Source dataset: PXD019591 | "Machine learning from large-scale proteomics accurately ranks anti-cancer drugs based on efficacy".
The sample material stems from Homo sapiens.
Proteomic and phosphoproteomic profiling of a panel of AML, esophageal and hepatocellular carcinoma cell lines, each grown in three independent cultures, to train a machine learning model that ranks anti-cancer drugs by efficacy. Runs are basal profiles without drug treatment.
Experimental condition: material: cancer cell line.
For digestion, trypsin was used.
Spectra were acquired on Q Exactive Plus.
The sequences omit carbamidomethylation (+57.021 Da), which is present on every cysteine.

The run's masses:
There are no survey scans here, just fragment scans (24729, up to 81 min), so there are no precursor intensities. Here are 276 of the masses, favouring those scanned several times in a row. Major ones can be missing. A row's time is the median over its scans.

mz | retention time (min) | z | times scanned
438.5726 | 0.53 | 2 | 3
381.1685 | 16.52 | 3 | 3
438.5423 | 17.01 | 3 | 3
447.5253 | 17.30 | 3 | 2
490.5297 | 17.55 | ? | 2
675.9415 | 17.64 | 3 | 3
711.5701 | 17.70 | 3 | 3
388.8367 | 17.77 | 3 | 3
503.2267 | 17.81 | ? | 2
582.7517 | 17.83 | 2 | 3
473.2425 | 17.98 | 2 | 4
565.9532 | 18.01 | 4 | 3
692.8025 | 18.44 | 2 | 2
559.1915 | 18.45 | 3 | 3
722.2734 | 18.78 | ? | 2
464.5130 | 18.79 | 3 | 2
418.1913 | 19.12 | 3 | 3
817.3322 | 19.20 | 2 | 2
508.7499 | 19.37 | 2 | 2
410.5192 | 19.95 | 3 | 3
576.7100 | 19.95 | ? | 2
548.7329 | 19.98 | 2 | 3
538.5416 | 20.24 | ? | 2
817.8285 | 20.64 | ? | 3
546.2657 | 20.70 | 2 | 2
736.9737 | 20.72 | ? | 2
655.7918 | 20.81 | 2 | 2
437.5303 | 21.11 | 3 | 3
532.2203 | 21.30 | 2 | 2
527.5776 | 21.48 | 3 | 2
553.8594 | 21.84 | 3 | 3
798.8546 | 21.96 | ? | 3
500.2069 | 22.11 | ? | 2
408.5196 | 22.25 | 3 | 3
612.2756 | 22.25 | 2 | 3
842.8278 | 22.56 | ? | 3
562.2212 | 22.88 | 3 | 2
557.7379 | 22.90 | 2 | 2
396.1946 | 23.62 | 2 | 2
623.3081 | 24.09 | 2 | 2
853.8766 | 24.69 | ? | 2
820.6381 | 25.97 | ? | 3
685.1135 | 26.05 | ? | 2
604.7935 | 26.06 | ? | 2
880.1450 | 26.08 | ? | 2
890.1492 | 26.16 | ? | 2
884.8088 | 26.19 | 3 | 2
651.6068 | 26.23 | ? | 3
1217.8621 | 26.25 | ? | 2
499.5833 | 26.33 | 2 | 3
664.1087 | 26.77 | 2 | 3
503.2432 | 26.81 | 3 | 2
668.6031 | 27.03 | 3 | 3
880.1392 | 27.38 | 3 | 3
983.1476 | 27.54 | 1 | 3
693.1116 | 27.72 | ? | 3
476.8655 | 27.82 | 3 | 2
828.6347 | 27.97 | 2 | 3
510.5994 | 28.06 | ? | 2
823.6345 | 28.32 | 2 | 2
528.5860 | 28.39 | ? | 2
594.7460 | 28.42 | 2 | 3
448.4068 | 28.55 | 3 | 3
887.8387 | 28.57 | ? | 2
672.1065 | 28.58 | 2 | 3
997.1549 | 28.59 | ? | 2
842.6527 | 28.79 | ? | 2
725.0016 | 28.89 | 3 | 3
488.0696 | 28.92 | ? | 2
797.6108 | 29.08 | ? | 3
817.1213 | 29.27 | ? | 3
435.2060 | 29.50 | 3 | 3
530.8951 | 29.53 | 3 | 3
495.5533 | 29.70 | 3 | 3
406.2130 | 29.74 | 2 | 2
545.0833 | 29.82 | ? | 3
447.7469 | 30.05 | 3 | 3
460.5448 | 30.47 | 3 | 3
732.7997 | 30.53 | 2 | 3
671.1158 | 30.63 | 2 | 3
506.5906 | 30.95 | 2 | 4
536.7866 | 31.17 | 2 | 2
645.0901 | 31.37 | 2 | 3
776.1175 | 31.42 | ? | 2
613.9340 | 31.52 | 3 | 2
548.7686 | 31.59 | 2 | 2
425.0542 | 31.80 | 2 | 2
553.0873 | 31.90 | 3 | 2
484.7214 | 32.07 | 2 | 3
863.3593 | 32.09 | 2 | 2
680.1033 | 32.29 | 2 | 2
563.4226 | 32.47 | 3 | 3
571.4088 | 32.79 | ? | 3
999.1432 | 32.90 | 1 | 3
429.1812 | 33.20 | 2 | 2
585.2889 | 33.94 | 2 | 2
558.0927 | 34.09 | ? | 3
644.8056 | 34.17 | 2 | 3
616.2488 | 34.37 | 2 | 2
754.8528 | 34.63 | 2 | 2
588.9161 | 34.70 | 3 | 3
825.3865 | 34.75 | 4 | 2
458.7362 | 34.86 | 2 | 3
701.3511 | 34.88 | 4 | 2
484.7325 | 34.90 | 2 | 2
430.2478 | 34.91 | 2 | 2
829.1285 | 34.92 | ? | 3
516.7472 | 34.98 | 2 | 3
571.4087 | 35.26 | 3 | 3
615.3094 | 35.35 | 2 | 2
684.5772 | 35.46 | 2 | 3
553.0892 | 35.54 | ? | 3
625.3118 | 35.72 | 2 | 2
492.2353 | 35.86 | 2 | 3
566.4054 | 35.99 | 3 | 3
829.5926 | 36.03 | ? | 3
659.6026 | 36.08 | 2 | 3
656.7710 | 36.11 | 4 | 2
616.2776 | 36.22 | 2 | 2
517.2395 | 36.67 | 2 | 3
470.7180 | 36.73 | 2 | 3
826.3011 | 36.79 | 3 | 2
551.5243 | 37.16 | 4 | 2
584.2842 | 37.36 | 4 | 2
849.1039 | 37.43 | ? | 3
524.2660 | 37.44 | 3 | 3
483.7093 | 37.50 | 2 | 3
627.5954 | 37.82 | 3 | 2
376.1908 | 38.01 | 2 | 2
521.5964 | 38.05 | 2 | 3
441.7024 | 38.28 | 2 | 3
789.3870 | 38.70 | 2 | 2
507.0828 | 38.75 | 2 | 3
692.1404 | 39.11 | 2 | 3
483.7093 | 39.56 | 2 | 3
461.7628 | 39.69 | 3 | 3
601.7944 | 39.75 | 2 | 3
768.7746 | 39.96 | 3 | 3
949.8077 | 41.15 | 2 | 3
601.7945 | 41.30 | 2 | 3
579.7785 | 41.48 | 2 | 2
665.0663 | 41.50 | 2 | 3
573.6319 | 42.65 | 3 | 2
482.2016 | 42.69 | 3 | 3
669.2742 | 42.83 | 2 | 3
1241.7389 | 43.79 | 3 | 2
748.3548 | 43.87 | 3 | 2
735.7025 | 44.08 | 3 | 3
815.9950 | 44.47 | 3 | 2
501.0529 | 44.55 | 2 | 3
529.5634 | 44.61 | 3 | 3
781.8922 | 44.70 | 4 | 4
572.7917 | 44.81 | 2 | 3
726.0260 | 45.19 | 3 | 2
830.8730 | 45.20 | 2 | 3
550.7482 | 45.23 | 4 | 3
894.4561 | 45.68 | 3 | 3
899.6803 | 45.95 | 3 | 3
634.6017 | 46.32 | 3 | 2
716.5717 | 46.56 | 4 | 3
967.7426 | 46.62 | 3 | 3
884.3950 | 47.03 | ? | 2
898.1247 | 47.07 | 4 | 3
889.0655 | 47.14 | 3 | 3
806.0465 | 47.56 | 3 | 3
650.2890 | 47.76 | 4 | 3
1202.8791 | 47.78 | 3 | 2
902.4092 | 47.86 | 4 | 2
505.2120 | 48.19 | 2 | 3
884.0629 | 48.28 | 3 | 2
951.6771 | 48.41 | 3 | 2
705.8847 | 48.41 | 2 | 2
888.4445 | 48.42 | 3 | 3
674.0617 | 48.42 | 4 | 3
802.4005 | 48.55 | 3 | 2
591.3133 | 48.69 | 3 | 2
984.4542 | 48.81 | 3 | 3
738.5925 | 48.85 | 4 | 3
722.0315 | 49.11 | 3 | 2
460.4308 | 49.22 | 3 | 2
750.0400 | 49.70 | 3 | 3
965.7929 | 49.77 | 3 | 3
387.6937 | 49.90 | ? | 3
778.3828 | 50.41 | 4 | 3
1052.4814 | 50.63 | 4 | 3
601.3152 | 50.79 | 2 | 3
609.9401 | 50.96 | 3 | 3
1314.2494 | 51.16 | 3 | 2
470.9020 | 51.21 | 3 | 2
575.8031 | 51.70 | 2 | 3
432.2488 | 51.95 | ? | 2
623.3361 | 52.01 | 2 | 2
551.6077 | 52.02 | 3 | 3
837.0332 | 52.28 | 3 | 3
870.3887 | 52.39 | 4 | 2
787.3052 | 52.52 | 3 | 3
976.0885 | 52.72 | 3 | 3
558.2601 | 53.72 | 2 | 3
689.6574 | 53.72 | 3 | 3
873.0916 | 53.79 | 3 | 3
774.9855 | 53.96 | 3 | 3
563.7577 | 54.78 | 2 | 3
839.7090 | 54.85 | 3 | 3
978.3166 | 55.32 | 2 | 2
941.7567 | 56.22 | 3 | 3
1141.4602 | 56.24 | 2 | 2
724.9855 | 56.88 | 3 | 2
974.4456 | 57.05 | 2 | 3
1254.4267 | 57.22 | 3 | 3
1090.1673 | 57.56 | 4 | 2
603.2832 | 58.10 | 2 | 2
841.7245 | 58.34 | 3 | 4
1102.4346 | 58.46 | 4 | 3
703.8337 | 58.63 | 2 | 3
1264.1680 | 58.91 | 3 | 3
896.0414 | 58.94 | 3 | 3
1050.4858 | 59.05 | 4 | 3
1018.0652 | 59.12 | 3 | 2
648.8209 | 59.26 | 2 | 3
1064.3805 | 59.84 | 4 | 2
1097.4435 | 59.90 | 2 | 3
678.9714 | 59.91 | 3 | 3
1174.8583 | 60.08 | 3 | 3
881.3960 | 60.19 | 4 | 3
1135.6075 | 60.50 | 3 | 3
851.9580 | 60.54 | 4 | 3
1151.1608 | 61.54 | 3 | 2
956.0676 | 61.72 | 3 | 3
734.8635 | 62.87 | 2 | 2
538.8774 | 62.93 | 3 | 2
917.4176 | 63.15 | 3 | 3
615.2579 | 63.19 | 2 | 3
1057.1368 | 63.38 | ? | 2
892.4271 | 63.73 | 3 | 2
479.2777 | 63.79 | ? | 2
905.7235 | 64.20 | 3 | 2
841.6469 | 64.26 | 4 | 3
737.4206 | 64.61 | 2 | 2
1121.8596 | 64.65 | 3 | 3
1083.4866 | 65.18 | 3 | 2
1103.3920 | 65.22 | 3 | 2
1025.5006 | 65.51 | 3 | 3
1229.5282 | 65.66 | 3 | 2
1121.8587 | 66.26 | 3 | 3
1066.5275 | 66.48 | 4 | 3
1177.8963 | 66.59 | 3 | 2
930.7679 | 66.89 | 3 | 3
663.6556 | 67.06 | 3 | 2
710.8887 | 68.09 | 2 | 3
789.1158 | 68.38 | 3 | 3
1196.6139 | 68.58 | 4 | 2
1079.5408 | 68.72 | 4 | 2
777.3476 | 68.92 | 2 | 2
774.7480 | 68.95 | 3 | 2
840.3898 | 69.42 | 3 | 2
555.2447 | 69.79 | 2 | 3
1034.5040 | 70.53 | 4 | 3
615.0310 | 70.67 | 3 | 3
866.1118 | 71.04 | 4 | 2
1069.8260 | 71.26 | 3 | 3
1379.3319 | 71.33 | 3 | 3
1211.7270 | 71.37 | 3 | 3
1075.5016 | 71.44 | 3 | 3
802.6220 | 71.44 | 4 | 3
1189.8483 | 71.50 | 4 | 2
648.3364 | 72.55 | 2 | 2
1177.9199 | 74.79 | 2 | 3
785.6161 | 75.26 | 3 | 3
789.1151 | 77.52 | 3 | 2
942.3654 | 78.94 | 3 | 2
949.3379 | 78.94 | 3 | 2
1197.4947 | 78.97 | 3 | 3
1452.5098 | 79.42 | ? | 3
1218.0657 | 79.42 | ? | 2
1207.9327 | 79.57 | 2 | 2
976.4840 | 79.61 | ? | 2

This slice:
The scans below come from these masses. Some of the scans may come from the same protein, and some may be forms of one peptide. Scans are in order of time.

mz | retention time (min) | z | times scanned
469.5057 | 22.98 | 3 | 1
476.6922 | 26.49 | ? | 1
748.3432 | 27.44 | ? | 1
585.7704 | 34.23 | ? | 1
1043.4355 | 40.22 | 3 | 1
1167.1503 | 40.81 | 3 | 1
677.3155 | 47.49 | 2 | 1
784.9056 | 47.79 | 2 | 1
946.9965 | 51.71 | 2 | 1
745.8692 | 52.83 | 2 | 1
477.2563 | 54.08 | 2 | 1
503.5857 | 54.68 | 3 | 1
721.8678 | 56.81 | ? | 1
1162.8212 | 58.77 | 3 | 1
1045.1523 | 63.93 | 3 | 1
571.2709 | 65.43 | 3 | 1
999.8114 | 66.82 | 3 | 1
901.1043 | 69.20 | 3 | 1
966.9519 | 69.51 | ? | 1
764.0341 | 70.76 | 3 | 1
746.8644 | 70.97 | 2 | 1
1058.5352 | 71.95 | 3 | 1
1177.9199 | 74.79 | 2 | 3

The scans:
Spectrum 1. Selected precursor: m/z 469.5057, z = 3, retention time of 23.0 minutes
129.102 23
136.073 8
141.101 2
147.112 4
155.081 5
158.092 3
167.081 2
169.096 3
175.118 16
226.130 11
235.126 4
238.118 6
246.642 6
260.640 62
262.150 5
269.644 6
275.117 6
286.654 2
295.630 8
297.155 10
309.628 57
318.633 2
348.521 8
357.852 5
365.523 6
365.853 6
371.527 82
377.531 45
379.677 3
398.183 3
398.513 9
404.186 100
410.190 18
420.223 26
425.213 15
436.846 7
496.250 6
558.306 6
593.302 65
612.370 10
Peptide matches:
#1 S[+79.9663]RS[+79.9663]RS[+79.9663]PAYSR, probability 98%
From: Cyclin-dependent kinase 12 (CDK12, Q9NYV4)
Matched peaks:
mz,ion
136.073,immonium Y
158.092,y1-NH3
175.118,y1
226.130,b2-H3PO4
262.150,y2
275.117,b4-H3PO4²⁺
297.155,y5²⁺
425.213,y3
436.846,parent-H3PO4³⁺
496.250,y4
593.302,y5

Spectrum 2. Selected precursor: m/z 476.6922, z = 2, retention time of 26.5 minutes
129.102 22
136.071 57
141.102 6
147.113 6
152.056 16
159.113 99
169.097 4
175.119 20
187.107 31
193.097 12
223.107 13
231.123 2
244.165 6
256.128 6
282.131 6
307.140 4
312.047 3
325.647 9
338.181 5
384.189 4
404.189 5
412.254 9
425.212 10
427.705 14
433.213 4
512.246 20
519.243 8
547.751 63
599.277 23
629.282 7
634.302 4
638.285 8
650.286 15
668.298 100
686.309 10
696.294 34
Peptide matches:
#1 SVS[+79.9663]SSSYR, probability 90%
#2 S[+79.9663]VSSSSYR, probability 5%
From: Vimentin (VIM, P08670)
Matched peaks (top candidate):
mz,ion
159.113,a2
169.097,b2-H2O
175.119,y1
187.107,b2
256.128,b3-H3PO4
338.181,y2
384.189,y7-H3PO4²⁺
425.212,y3
427.705,parent-H3PO4²⁺
512.246,y4
599.277,y5
668.298,y6-H3PO4

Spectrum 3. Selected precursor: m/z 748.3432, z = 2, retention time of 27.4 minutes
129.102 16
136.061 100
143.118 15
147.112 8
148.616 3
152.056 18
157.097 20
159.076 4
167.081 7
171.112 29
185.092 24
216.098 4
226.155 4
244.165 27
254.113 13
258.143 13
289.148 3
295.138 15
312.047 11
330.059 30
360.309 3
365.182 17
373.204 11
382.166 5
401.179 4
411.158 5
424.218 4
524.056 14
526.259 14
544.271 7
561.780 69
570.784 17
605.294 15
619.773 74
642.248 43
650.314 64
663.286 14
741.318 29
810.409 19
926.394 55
Peptide matches:
#1 VASPSQGQVGSSS[+79.9663]PK, probability 95%
From: Plakophilin-4 (PKP4, Q99569)
Matched peaks:
mz,ion
129.102,y1-H2O
143.118,a2
147.112,y1
157.097,internal VG
159.076,internal AS
167.081,internal SP-H2O
171.112,b2
185.092,internal SP
216.098,internal SQ
226.155,y2-H2O
244.165,y2
258.143,b3
401.179,internal SQGQ
411.158,y3
424.218,b5-H2O
544.271,y6-H3PO4
570.784,y12-H3PO4²⁺
619.773,y12²⁺
642.248,y6
663.286,y13²⁺
741.318,y7
926.394,y9

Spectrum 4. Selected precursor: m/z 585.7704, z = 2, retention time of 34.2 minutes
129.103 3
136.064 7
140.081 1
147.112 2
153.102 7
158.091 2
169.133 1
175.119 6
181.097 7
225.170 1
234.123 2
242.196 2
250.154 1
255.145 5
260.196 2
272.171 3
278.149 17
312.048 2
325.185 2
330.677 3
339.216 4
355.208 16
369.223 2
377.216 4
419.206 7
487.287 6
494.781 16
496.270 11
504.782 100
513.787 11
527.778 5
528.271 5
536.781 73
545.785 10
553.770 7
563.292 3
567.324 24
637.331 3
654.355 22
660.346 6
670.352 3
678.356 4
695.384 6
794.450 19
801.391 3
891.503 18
Peptide matches:
#1 KS[+79.9663]EAKQM[+15.9949]PR, probability 35%
#2 anything else, probability 65%
From: Leucine-rich repeat-containing protein 41 (LRRC41, Q15345), if the peptide is right
Matched peaks:
mz,ion
158.091,y1-NH3
175.119,y1
255.145,y2-NH3
272.171,y2
355.208,y3-CH4SO
419.206,y3
536.781,parent-H3PO4²⁺
553.770,parent-CH4SO²⁺
654.355,b6-H3PO4
801.391,b7-H3PO4

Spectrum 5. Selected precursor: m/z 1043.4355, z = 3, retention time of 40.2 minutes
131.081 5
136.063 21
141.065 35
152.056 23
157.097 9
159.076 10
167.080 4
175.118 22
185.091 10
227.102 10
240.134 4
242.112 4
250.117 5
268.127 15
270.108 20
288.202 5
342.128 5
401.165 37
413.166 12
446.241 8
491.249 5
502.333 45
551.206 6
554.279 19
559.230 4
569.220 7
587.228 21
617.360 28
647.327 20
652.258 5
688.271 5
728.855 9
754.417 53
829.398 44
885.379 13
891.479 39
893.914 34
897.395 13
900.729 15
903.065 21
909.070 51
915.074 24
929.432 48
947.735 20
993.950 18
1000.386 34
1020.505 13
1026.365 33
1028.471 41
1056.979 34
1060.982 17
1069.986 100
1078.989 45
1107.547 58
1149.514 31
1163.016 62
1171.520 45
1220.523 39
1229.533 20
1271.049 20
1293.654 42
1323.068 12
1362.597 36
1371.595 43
Peptide matches:
#1 GTEPSTDGETS[+79.9663]EAESNYSVSEHHDTILR, probability 95%
From: Deoxynucleotidyltransferase terminal-interacting protein 2 (DNTTIP2, Q5QJE6)
Matched peaks:
mz,ion
131.081,a2
141.065,b2-H2O
157.097,internal PS-CO
159.076,b2
167.080,internal PS-H2O
175.118,y1
185.091,internal PS
227.102,internal EP
270.108,b3-H2O
288.202,y2
401.165,internal PSTD
446.241,y7²⁺
502.333,y4
554.279,y9²⁺
587.228,internal PSTDGE
617.360,y5
647.327,y11²⁺
688.271,b7
728.855,y12²⁺
754.417,y6
829.398,y14²⁺
891.479,y7
893.914,y15²⁺
929.432,y16²⁺
947.735,y25³⁺
993.950,y17²⁺
1020.505,y8
1028.471,y18-H3PO4²⁺
1078.989,y19-H3PO4²⁺
1107.547,y9
1229.533,y22-H3PO4²⁺
1293.654,y11

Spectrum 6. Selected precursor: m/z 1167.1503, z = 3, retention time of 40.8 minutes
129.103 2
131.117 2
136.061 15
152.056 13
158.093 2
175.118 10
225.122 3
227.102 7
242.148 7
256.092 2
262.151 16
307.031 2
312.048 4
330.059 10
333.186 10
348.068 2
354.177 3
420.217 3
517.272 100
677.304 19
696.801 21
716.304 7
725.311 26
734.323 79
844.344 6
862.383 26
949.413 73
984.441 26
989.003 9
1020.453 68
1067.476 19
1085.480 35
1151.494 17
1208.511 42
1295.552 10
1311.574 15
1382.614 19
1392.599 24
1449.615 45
Peptide matches:
#1 LQGTSSHSADTPEASLDS[+79.9663]GEGPSGMASQGCPSASR, probability 65%
#2 LQGTSSHSADTPEAS[+79.9663]LDSGEGPSGMASQGCPSASR, probability 35%
From: Death domain-associated protein 6 (DAXX, Q9UER7)
Matched peaks (top candidate):
mz,ion
158.093,y1-NH3
175.118,y1
225.122,b2-NH3
227.102,internal PE
242.148,b2
262.151,y2
333.186,y3
420.217,y4
517.272,y5
677.304,y6
696.801,y14²⁺
716.304,y7-H2O
725.311,y15²⁺
734.323,y7
862.383,y8
949.413,y9
984.441,b10
1020.453,y10
1067.476,b11-H2O
1085.480,b11
1151.494,y11
1208.511,y12
1295.552,y13
1311.574,b13
1382.614,b14
1392.599,y14
1449.615,y15

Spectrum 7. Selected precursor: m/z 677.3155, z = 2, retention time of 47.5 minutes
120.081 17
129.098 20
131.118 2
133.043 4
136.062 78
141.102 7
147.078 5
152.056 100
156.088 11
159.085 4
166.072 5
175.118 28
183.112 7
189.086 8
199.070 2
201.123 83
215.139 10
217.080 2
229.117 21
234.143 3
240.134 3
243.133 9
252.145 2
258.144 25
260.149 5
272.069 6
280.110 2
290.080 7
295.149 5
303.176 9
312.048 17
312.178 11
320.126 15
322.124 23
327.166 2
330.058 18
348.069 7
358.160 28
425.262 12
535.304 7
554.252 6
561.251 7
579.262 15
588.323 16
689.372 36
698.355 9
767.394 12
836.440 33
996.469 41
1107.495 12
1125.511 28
Peptide matches:
#1 DIECFTYLHR, probability 99%
From: RuvB-like 1 (RUVBL1, Q9Y265)
Matched peaks:
mz,ion
120.081,immonium F
133.043,immonium C(cam)
175.118,y1
201.123,a2
215.139,internal IE-CO
229.117,b2
243.133,internal IE
272.069,internal EC-H2O
290.080,internal EC
295.149,y2-NH3
312.178,y2
358.160,b3
425.262,y3
554.252,y8-H2O²⁺
588.323,y4
689.372,y5
836.440,y6
996.469,y7
1107.495,y8-H2O
1125.511,y8

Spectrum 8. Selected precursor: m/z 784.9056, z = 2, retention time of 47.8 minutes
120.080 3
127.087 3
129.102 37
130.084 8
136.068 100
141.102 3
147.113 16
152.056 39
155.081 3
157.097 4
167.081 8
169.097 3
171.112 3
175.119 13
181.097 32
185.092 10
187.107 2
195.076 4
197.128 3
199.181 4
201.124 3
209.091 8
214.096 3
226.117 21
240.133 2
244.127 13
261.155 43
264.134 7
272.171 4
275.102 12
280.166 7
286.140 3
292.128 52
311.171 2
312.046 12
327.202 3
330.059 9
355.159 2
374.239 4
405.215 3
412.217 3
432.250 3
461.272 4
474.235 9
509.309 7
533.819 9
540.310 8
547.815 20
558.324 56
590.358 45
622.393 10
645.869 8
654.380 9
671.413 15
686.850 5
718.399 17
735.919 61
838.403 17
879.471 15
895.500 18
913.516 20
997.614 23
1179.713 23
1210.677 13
Peptide matches:
#1 YQLS[+79.9663]PTKLPSINK, probability 99%
From: Nibrin (NBN, O60934)
Matched peaks:
mz,ion
129.102,y1-H2O
130.084,y1-NH3
147.113,y1
157.097,internal PS-CO
167.081,internal PS-H2O
185.092,internal PS
201.124,internal SI
244.127,y2-NH3
261.155,y2
264.134,a2
275.102,b2-NH3
292.128,b2
327.202,y6-H2O²⁺
374.239,y3
405.215,b3
412.217,internal PSIN
461.272,y4
474.235,b4-H3PO4
533.819,y10-H3PO4²⁺
540.310,y5-H2O
558.324,y5
590.358,y11-H3PO4²⁺
654.380,y6-NH3
671.413,y6
735.919,parent-H3PO4²⁺
913.516,b8-H3PO4
997.614,y9
1179.713,y11-H3PO4
1210.677,b11-H3PO4

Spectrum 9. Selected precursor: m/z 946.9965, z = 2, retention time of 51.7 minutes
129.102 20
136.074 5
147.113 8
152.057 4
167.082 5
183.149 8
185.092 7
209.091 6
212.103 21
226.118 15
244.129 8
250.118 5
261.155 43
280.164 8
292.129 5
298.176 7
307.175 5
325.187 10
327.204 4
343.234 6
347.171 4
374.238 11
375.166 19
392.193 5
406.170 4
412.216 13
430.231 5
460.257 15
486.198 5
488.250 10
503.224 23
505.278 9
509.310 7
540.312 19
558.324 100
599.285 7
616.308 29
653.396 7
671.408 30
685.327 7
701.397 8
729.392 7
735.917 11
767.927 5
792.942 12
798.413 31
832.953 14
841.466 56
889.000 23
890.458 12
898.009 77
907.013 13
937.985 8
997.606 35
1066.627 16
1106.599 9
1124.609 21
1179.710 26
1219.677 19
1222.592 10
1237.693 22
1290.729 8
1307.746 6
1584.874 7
Against scan 8, the neutral mass is about 324.18 Da heavier. Shared peaks include that scan's y1, y2, y3, y5, y6 and y9. Shifted by that mass: that scan's b2 to 616.308 (b5 here), b3 to 729.392 (b6 here).
Peptide matches:
#1 IPNYQLS[+79.9663]PTKLPSINK, probability 99%
From: Nibrin (NBN, O60934)
Matched peaks:
mz,ion
129.102,y1-H2O
136.074,immonium Y
147.113,y1
167.082,internal PS-H2O
183.149,a2
185.092,internal PS
212.103,internal PN
244.129,y2-NH3
261.155,y2
280.164,internal LPS-H2O
292.129,internal YQ
298.176,internal LPS
307.175,b3-H2O
325.187,b3
327.204,internal PTK
343.234,internal TKL
374.238,y3
375.166,internal PNY
406.170,internal NYQ
412.216,internal PSIN
460.257,a4
488.250,b4
503.224,internal PNYQ
540.312,y5-H2O
558.324,y5
599.285,b5-NH3
616.308,b5
653.396,y6-H2O
671.408,y6
701.397,a6
729.392,b6
735.917,y13-H3PO4²⁺
767.927,b14-H3PO4²⁺
792.942,y14-H3PO4²⁺
798.413,b7-H3PO4
841.466,y15-H3PO4²⁺
890.458,y15²⁺
898.009,parent-H3PO4²⁺
937.985,parent-H2O²⁺
997.606,y9
1066.627,y10-H3PO4
1124.609,b10-H3PO4
1179.710,y11-H3PO4
1222.592,b10
1237.693,b11-H3PO4
1584.874,y14-H3PO4

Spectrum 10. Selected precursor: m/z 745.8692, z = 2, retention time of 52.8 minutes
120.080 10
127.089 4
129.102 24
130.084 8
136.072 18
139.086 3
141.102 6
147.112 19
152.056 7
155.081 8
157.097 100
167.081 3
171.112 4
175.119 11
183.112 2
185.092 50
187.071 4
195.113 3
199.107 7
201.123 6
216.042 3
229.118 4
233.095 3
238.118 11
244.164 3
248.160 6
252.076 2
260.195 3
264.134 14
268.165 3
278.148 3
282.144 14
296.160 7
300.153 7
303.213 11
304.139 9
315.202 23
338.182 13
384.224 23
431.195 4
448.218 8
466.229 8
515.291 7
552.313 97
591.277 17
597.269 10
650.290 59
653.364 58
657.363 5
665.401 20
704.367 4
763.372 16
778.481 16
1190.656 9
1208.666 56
Peptide matches:
#1 SPPTTMLLPAS[+79.9663]PAK, probability 99%
From: HMG domain-containing protein 4 (HMGXB4, Q9UGU5)
Matched peaks:
mz,ion
129.102,y1-H2O
130.084,y1-NH3
147.112,y1
157.097,a2
167.081,b2-H2O
171.112,internal PT-CO
185.092,b2
195.113,internal PP
199.107,internal PT
201.123,y2-NH3
233.095,internal TM
264.134,b3-H2O
278.148,internal PPT-H2O
282.144,b3
296.160,internal PPT
300.153,internal PTT
315.202,y3
384.224,y4-H3PO4
431.195,internal PTTM
466.229,b5-H2O
552.313,y6-H3PO4
597.269,b6-H2O
650.290,y6
653.364,y13-H3PO4²⁺
657.363,internal PTTMLL
665.401,y7-H3PO4
763.372,y7
778.481,y8-H3PO4
1208.666,y12-H3PO4

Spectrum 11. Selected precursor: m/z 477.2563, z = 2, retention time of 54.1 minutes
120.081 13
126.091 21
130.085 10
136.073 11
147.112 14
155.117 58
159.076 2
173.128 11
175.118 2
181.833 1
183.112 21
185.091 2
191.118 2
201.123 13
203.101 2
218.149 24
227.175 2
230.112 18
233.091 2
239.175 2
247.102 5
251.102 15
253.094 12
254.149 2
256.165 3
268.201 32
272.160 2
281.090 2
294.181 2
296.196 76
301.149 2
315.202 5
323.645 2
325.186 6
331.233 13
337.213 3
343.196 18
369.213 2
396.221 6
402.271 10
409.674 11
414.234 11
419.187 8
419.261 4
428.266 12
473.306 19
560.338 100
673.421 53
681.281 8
Peptide matches:
#1 S[+79.9663]LLSAALAK, probability 99%
From: PDZ domain-containing protein 8 (PDZD8, Q8NEN9)
Matched peaks:
mz,ion
130.085,y1-NH3
147.112,y1
159.076,internal SA
183.112,b2-H3PO4
201.123,y2-NH3
218.149,y2
227.175,internal LL
230.112,internal SAA
253.094,a2
256.165,internal AAL
272.160,y6-NH3²⁺
281.090,b2
296.196,b3-H3PO4
331.233,y3
337.213,y7²⁺
343.196,internal LSAA
402.271,y4
428.266,parent-H3PO4²⁺
473.306,y5
560.338,y6
673.421,y7

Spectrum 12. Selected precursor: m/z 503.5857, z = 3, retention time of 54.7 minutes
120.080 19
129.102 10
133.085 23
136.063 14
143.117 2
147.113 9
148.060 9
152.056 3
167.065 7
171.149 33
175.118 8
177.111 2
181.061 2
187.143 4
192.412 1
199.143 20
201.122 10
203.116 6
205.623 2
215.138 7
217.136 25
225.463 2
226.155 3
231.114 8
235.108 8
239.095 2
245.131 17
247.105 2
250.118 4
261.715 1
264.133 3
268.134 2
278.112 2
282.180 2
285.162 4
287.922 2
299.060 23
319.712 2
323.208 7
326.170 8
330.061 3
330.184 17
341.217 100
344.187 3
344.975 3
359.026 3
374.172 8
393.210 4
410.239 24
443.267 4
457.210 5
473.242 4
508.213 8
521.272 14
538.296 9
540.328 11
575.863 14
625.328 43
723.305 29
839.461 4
Peptide matches:
#1 VVMLETLSQS[+79.9663]PPK, probability 99%
From: Poly(rC)-binding protein 2 (PCBP2, Q15366)
Matched peaks:
mz,ion
129.102,y1-H2O
147.113,y1
171.149,a2
187.143,internal TL-CO
199.143,b2
201.122,internal LS
205.623,y4-H3PO4²⁺
215.138,internal TL
217.136,internal ML-CO
226.155,y2-H2O
231.114,internal VM
245.131,internal ML
323.208,y3-H2O
330.184,b3
341.217,y3
374.172,internal MLE
410.239,y4-H3PO4
443.267,b4
473.242,internal VMLE
508.213,y4
538.296,y5-H3PO4
625.328,y6-H3PO4
723.305,y6
839.461,y8-H3PO4

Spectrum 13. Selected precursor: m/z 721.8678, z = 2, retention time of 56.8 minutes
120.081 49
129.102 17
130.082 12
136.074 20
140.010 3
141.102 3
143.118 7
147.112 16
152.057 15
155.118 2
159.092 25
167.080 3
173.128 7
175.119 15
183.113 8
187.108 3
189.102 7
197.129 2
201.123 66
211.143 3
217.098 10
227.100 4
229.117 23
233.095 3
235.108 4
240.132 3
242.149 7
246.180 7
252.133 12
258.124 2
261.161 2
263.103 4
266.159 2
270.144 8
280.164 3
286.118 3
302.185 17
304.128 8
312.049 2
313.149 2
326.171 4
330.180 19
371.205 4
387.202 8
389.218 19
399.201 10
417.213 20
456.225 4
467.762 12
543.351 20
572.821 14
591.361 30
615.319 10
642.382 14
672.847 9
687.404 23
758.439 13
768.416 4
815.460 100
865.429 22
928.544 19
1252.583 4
Peptide matches:
#1 LSS[+79.9663]FIGAGSPSLVK, probability 95%
From: Inactive serine/threonine-protein kinase TEX14 (TEX14, Q8IWB6)
Matched peaks:
mz,ion
120.081,immonium F
129.102,y1-H2O
147.112,y1
173.128,a2
183.113,b2-H2O
201.123,b2
242.149,internal IGA
246.180,y2
261.161,internal FI
270.144,b3-H3PO4
313.149,internal AGSP
389.218,internal FIGA
417.213,b4-H3PO4
543.351,y5
572.821,y12-H3PO4²⁺
687.404,y7
758.439,y8
815.460,y9
928.544,y10

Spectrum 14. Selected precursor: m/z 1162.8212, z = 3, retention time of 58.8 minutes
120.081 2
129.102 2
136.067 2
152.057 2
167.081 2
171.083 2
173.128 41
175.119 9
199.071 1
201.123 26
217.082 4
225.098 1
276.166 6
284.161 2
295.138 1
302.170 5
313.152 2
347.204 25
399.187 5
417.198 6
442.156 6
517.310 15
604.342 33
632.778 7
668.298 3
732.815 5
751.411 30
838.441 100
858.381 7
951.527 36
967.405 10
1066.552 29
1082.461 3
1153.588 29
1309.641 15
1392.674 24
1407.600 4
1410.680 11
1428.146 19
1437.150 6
Peptide matches:
#1 SLTDPSQESHTEAIS[+79.9663]DAETSS[+79.9663]SDISFSGIATR, probability 20%
#2 SLTDPSQESHT[+79.9663]EAISDAETSS[+79.9663]SDISFSGIATR, probability 20%
#3 SLTDPSQESHTEAIS[+79.9663]DAETS[+79.9663]SSDISFSGIATR, probability 15%
#4 SLTDPSQESHT[+79.9663]EAISDAETS[+79.9663]SSDISFSGIATR, probability 15%
#5 anything else, probability 30%
From: Deoxynucleotidyltransferase terminal-interacting protein 2 (DNTTIP2, Q5QJE6), if the peptide is right
Matched peaks (top candidate):
mz,ion
120.081,immonium F
173.128,a2
175.119,y1
199.071,internal TD-H2O
201.123,b2
217.082,internal TD
225.098,internal SH
276.166,y2
284.161,b3-H2O
295.138,internal PSQ-H2O
302.170,b3
313.152,internal PSQ
347.204,y3
399.187,b4-H2O
417.198,b4
517.310,y5
604.342,y6
751.411,y7
838.441,y8
858.381,b8
951.527,y9
1066.552,y10
1082.461,b10
1153.588,y11
1309.641,y13-H3PO4
1407.600,y13
1410.680,y14-H3PO4

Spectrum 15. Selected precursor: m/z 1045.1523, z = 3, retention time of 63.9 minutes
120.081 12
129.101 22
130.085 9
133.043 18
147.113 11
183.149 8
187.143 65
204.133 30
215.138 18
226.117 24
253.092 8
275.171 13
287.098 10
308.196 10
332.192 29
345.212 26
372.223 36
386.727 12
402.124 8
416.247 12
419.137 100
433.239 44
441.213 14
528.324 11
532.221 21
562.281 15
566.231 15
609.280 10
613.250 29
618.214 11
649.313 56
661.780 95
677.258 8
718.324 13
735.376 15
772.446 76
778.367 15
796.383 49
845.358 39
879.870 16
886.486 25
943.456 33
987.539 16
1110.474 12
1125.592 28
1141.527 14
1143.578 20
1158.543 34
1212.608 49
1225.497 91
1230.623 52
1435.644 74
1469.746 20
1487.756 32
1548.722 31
Peptide matches:
#1 [-17.0265]-QFCLQNAQHDPLLTGVSSS[+79.9663]TNPFRPQK, probability 65%
#2 [-17.0265]-QFCLQNAQHDPLLTGVSS[+79.9663]STNPFRPQK, probability 30%
From: Guanine nucleotide-binding protein G(I)/G(S)/G(O) subunit gamma-5 (GNG5, P63218) (or a close relative)
Matched peaks (top candidate):
mz,ion
120.081,immonium F
129.101,y1-H2O
130.085,y1-NH3
133.043,immonium C(cam)
147.113,y1
187.143,internal LT-CO
215.138,internal LT
226.117,internal PQ
253.092,internal HD
275.171,y2
372.223,y3
386.727,y6²⁺
419.137,b3
528.324,y4
532.221,b4
613.250,b10²⁺
661.780,b11²⁺
718.324,b12²⁺
772.446,y6
845.358,b7
886.486,y7
987.539,y8
1110.474,b9
1143.578,y10-H3PO4
1225.497,b10
1230.623,y11-H3PO4
1435.644,b12
1487.756,y14-H3PO4
1548.722,b13

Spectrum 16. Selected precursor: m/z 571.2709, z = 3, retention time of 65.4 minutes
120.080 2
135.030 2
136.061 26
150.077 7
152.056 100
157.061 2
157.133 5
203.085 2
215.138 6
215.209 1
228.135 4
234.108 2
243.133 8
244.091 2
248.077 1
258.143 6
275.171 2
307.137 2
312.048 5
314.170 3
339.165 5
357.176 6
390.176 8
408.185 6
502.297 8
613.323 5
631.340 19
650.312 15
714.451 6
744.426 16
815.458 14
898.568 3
Peptide matches:
#1 SS[+79.9663]PATLEMAIENLQK, probability 60%
#2 S[+79.9663]SPATLEMAIENLQK, probability 20%
#3 SSPAT[+79.9663]LEMAIENLQK, probability 10%
From: DNA-binding protein RFX2 (RFX2, P48378)
Matched peaks (top candidate):
mz,ion
157.061,b2-H3PO4
258.143,y2-NH3
275.171,y2
314.170,internal AIE
339.165,internal IEN-H2O
357.176,internal IEN
502.297,y4
631.340,y5
744.426,y6
815.458,y7

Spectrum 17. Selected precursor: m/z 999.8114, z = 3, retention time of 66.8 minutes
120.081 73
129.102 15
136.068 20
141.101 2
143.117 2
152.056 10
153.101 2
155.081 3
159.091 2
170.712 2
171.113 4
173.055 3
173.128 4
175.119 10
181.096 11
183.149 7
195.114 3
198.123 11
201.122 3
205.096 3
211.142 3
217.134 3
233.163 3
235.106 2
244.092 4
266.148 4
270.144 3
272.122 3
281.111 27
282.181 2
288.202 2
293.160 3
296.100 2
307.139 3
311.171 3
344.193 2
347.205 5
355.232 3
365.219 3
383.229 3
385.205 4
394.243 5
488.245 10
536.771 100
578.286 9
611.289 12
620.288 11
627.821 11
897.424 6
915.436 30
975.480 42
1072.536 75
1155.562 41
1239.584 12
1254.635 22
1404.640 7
Peptide matches:
#1 LPTAPFGCAPGTSFLQVT[+79.9663]PPTSQNTTAR, probability 90%
From: Zinc finger protein 280C (ZNF280C, Q8ND82)
Matched peaks:
mz,ion
120.081,immonium F
155.081,internal PG
175.119,y1
183.149,a2
195.114,internal PP
205.096,internal FG
211.142,b2
235.106,internal SF
270.144,internal PTA
347.205,y3
355.232,a4
365.219,b4-H2O
383.229,b4
488.245,y9²⁺
536.771,y10²⁺
578.286,y11-H3PO4²⁺
627.821,y12-H3PO4²⁺
897.424,b9-H2O
915.436,b9
975.480,y9
1072.536,y10
1155.562,y11-H3PO4
1239.584,b13-H2O
1254.635,y12-H3PO4
1404.640,b14

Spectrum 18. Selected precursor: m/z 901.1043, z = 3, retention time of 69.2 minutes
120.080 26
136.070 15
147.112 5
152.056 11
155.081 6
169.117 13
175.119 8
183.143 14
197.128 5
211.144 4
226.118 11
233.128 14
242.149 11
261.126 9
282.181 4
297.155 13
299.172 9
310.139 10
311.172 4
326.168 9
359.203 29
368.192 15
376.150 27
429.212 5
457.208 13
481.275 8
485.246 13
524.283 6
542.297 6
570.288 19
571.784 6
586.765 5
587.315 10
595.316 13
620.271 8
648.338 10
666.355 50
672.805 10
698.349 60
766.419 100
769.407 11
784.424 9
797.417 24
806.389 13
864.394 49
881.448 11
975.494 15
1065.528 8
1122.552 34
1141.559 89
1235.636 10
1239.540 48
Peptide matches:
#1 IGQPGAAAPPDFLQVPYDPALGS[+79.9663]PSR, probability 98%
From: Transcription factor Sp5 (SP5, Q6BEB4)
Matched peaks:
mz,ion
120.080,immonium F
155.081,internal PG
175.119,y1
197.128,internal VP
226.118,internal QP
242.149,internal LQ
282.181,internal PAL
297.155,internal PGAA
299.172,b3
310.139,internal PPD
311.172,internal AAAP
359.203,y3
368.192,internal PGAAA
376.150,internal PYD
457.208,internal PPDF
485.246,y5-H3PO4
524.283,b6
570.288,internal PPDFL
595.316,b7
620.271,y11²⁺
648.338,b8-H2O
666.355,b8
698.349,internal PPDFLQ
766.419,y8-H3PO4
864.394,y8
881.448,y9-H3PO4
975.494,b11
1122.552,b12
1141.559,y11-H3PO4
1235.636,b13
1239.540,y11

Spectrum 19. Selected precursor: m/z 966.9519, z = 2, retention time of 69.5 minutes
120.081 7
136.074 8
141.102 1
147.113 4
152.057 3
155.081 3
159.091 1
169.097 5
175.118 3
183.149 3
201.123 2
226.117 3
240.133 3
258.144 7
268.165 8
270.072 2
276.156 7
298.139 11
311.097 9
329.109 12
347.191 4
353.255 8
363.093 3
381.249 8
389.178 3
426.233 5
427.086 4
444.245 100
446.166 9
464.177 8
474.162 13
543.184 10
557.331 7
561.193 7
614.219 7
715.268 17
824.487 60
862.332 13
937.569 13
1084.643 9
Peptide matches:
#1 S[+79.9663]SGDYSATFLPGLIPAEK, probability 50%
#2 SS[+79.9663]GDYSATFLPGLIPAEK, probability 45%
From: Deubiquitinating protein VCPIP1 (VCPIP1, Q96JH7)
Matched peaks (top candidate):
mz,ion
120.081,immonium F
136.074,immonium Y
141.102,internal PA-CO
147.113,y1
155.081,internal PG
169.097,internal PA
258.144,y2-H2O
268.165,internal LPG
276.156,y2
298.139,internal PAE
329.109,b4-H3PO4
347.191,y3
381.249,internal LPGL
426.233,y4-H2O
427.086,b4
444.245,y4
557.331,y5
824.487,y8
937.569,y9
1084.643,y10

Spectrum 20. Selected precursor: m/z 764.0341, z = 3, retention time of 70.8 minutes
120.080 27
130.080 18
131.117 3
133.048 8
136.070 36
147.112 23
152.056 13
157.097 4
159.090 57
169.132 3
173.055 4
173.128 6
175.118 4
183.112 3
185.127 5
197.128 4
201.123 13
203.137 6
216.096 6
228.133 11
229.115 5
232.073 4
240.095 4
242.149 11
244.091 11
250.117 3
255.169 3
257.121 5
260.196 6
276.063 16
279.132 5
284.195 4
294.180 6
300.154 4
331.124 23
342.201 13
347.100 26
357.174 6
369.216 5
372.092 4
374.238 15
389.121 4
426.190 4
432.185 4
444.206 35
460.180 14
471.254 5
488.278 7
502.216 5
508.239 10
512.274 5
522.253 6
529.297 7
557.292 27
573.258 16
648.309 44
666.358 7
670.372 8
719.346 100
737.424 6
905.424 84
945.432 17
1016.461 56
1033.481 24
Peptide matches:
#1 LSQDILCDALQQWACNNIK, probability 99%
From: Small membrane A-kinase anchor protein (C2orf88, Q9BSF0)
Matched peaks:
mz,ion
147.112,y1
159.090,immonium W
173.128,a2
183.112,b2-H2O
185.127,internal AL
201.123,b2
216.096,internal SQ
228.133,internal NI
229.115,internal DI
232.073,internal AC
242.149,internal LQ
244.091,internal QD
257.121,internal QQ
260.196,y2
276.063,internal CD
300.154,internal DAL
331.124,internal SQD
342.201,internal DIL
347.100,internal CDA
357.174,internal QDI
374.238,y3
389.121,internal CNN
444.206,b4
460.180,internal LCDA
471.254,y4-NH3
488.278,y4
529.297,a5
557.292,b5
648.309,y5
670.372,b6
719.346,y6
905.424,y7
945.432,b8
1016.461,b9
1033.481,y8

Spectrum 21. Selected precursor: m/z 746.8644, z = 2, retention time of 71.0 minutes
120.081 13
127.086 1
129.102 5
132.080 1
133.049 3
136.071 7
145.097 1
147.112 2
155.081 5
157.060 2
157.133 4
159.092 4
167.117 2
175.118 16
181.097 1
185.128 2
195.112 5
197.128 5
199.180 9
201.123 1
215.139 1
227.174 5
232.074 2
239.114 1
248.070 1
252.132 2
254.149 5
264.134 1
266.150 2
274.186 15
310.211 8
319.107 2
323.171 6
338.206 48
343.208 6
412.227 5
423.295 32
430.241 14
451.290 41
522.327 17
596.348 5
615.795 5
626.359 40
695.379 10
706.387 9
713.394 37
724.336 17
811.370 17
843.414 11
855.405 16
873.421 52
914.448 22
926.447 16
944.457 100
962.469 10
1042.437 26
Peptide matches:
#1 [-17.0265]-QILIACSPVSS[+79.9663]VR, probability 95%
#2 [-17.0265]-QILIACSPVS[+79.9663]SVR, probability 5%
From: Deoxynucleotidyltransferase terminal-interacting protein 2 (DNTTIP2, Q5QJE6)
Matched peaks (top candidate):
mz,ion
157.133,internal IA-CO
175.118,y1
185.128,internal IA
197.128,a2
199.180,internal IL-CO
227.174,internal IL
232.074,internal AC
248.070,internal CS
274.186,y2
310.211,a3
319.107,internal ACS
338.206,b3
343.208,y3-H3PO4
423.295,a4
430.241,y4-H3PO4
451.290,b4
522.327,b5
626.359,y6-H3PO4
713.394,y7-H3PO4
724.336,y6
811.370,y7
873.421,y8-H3PO4
944.457,y9-H3PO4
1042.437,y9

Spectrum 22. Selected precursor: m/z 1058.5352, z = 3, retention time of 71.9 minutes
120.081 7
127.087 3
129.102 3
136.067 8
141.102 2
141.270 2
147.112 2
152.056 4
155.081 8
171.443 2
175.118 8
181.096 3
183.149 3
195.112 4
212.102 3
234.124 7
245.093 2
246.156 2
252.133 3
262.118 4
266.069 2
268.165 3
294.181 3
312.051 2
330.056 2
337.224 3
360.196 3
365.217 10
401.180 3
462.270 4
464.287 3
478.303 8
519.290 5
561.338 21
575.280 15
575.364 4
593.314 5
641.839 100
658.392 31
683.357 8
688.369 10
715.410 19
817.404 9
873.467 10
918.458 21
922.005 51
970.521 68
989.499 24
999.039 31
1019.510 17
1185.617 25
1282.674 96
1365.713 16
Peptide matches:
#1 NFSGTASTSLLGPPPGLLT[+79.9663]PPVATELSQNAR, probability 99%
From: Cell cycle and apoptosis regulator protein 2 (CCAR2, Q8N163)
Matched peaks:
mz,ion
120.081,immonium F
127.087,internal GP-CO
155.081,internal GP
175.118,y1
195.112,internal PP
234.124,a2
245.093,b2-NH3
246.156,y2
252.133,internal GPP
262.118,b2
268.165,internal LGP
294.181,internal PPV
360.196,y3
365.217,internal LGPP
462.270,internal PPPGL
478.303,internal PPGLL
575.280,y5
593.314,y11²⁺
641.839,y12²⁺
683.357,y13-H3PO4²⁺
688.369,y6
817.404,y7
873.467,y17-H3PO4²⁺
918.458,y8
922.005,y18-H3PO4²⁺
970.521,y19-H3PO4²⁺
989.499,y9
999.039,y20-H3PO4²⁺
1019.510,y19²⁺
1185.617,y11
1282.674,y12
1365.713,y13-H3PO4

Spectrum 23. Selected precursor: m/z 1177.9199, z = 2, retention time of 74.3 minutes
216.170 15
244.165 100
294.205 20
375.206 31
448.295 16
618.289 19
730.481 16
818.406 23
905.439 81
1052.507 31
Peptide matches:
#1 S[+79.9663]VAS[+79.9663]NQS[+79.9663]EMEFSSLQDMPK, probability 75%
#2 anything else, probability 25%
From: Cell cycle and apoptosis regulator protein 2 (CCAR2, Q8N163), if the peptide is right
Matched peaks:
mz,ion
244.165,y2
375.206,y3
618.289,y5
818.406,y7
905.439,y8
1052.507,y9

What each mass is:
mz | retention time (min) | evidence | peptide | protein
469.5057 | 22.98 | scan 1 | S[+79.9663]RS[+79.9663]RS[+79.9663]PAYSR | CDK12
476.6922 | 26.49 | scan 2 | SVS[+79.9663]SSSYR (site uncertain) | VIM
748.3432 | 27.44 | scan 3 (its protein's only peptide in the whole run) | VASPSQGQVGSSS[+79.9663]PK | PKP4 (rests on one peptide)
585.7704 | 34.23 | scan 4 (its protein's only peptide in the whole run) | KS[+79.9663]EAKQM[+15.9949]PR (only a guess) | LRRC41, if the peptide is right (rests on one peptide)
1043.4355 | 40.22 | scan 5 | GTEPSTDGETS[+79.9663]EAESNYSVSEHHDTILR | DNTTIP2
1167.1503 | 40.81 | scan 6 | LQGTSSHSADTPEASLDS[+79.9663]GEGPSGMASQGCPSASR (site uncertain) | DAXX
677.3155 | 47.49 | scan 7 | DIECFTYLHR | RUVBL1
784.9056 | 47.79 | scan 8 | YQLS[+79.9663]PTKLPSINK | NBN
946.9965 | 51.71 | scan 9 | IPNYQLS[+79.9663]PTKLPSINK | NBN
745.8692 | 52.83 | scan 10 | SPPTTMLLPAS[+79.9663]PAK | HMGXB4
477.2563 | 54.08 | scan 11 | S[+79.9663]LLSAALAK | PDZD8
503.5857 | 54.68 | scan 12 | VVMLETLSQS[+79.9663]PPK | PCBP2
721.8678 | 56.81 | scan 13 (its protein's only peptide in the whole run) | LSS[+79.9663]FIGAGSPSLVK | TEX14 (rests on one peptide)
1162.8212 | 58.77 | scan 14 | SLTDPSQESHTEAIS[+79.9663]DAETSS[+79.9663]SDISFSGIATR (only a guess) | DNTTIP2, if the peptide is right
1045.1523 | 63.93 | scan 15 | [-17.0265]-QFCLQNAQHDPLLTGVSSS[+79.9663]TNPFRPQK (site uncertain) | GNG5 (or a close relative)
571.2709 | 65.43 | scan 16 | SS[+79.9663]PATLEMAIENLQK (site uncertain) | RFX2
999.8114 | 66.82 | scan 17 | LPTAPFGCAPGTSFLQVT[+79.9663]PPTSQNTTAR | ZNF280C
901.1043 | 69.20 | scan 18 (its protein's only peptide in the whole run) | IGQPGAAAPPDFLQVPYDPALGS[+79.9663]PSR | SP5 (rests on one peptide)
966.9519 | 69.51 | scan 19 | S[+79.9663]SGDYSATFLPGLIPAEK (site uncertain) | VCPIP1
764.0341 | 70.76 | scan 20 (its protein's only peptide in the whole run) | LSQDILCDALQQWACNNIK | C2orf88 (rests on one peptide)
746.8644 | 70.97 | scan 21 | [-17.0265]-QILIACSPVSS[+79.9663]VR (site uncertain) | DNTTIP2
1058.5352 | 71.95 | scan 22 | NFSGTASTSLLGPPPGLLT[+79.9663]PPVATELSQNAR | CCAR2
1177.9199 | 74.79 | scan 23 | S[+79.9663]VAS[+79.9663]NQS[+79.9663]EMEFSSLQDMPK (uncertain) | CCAR2, if the peptide is right

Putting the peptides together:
- Scans 5 and 21: 2 peptides of Deoxynucleotidyltransferase terminal-interacting protein 2 (DNTTIP2, Q5QJE6). These scans cover residues 78-105 and 111-123 of its 756 residues. Scan 14 may belong here too.
- Scans 8 and 9: 2 peptides of Nibrin (NBN, O60934). These scans cover residues 426-441 of its 754 residues.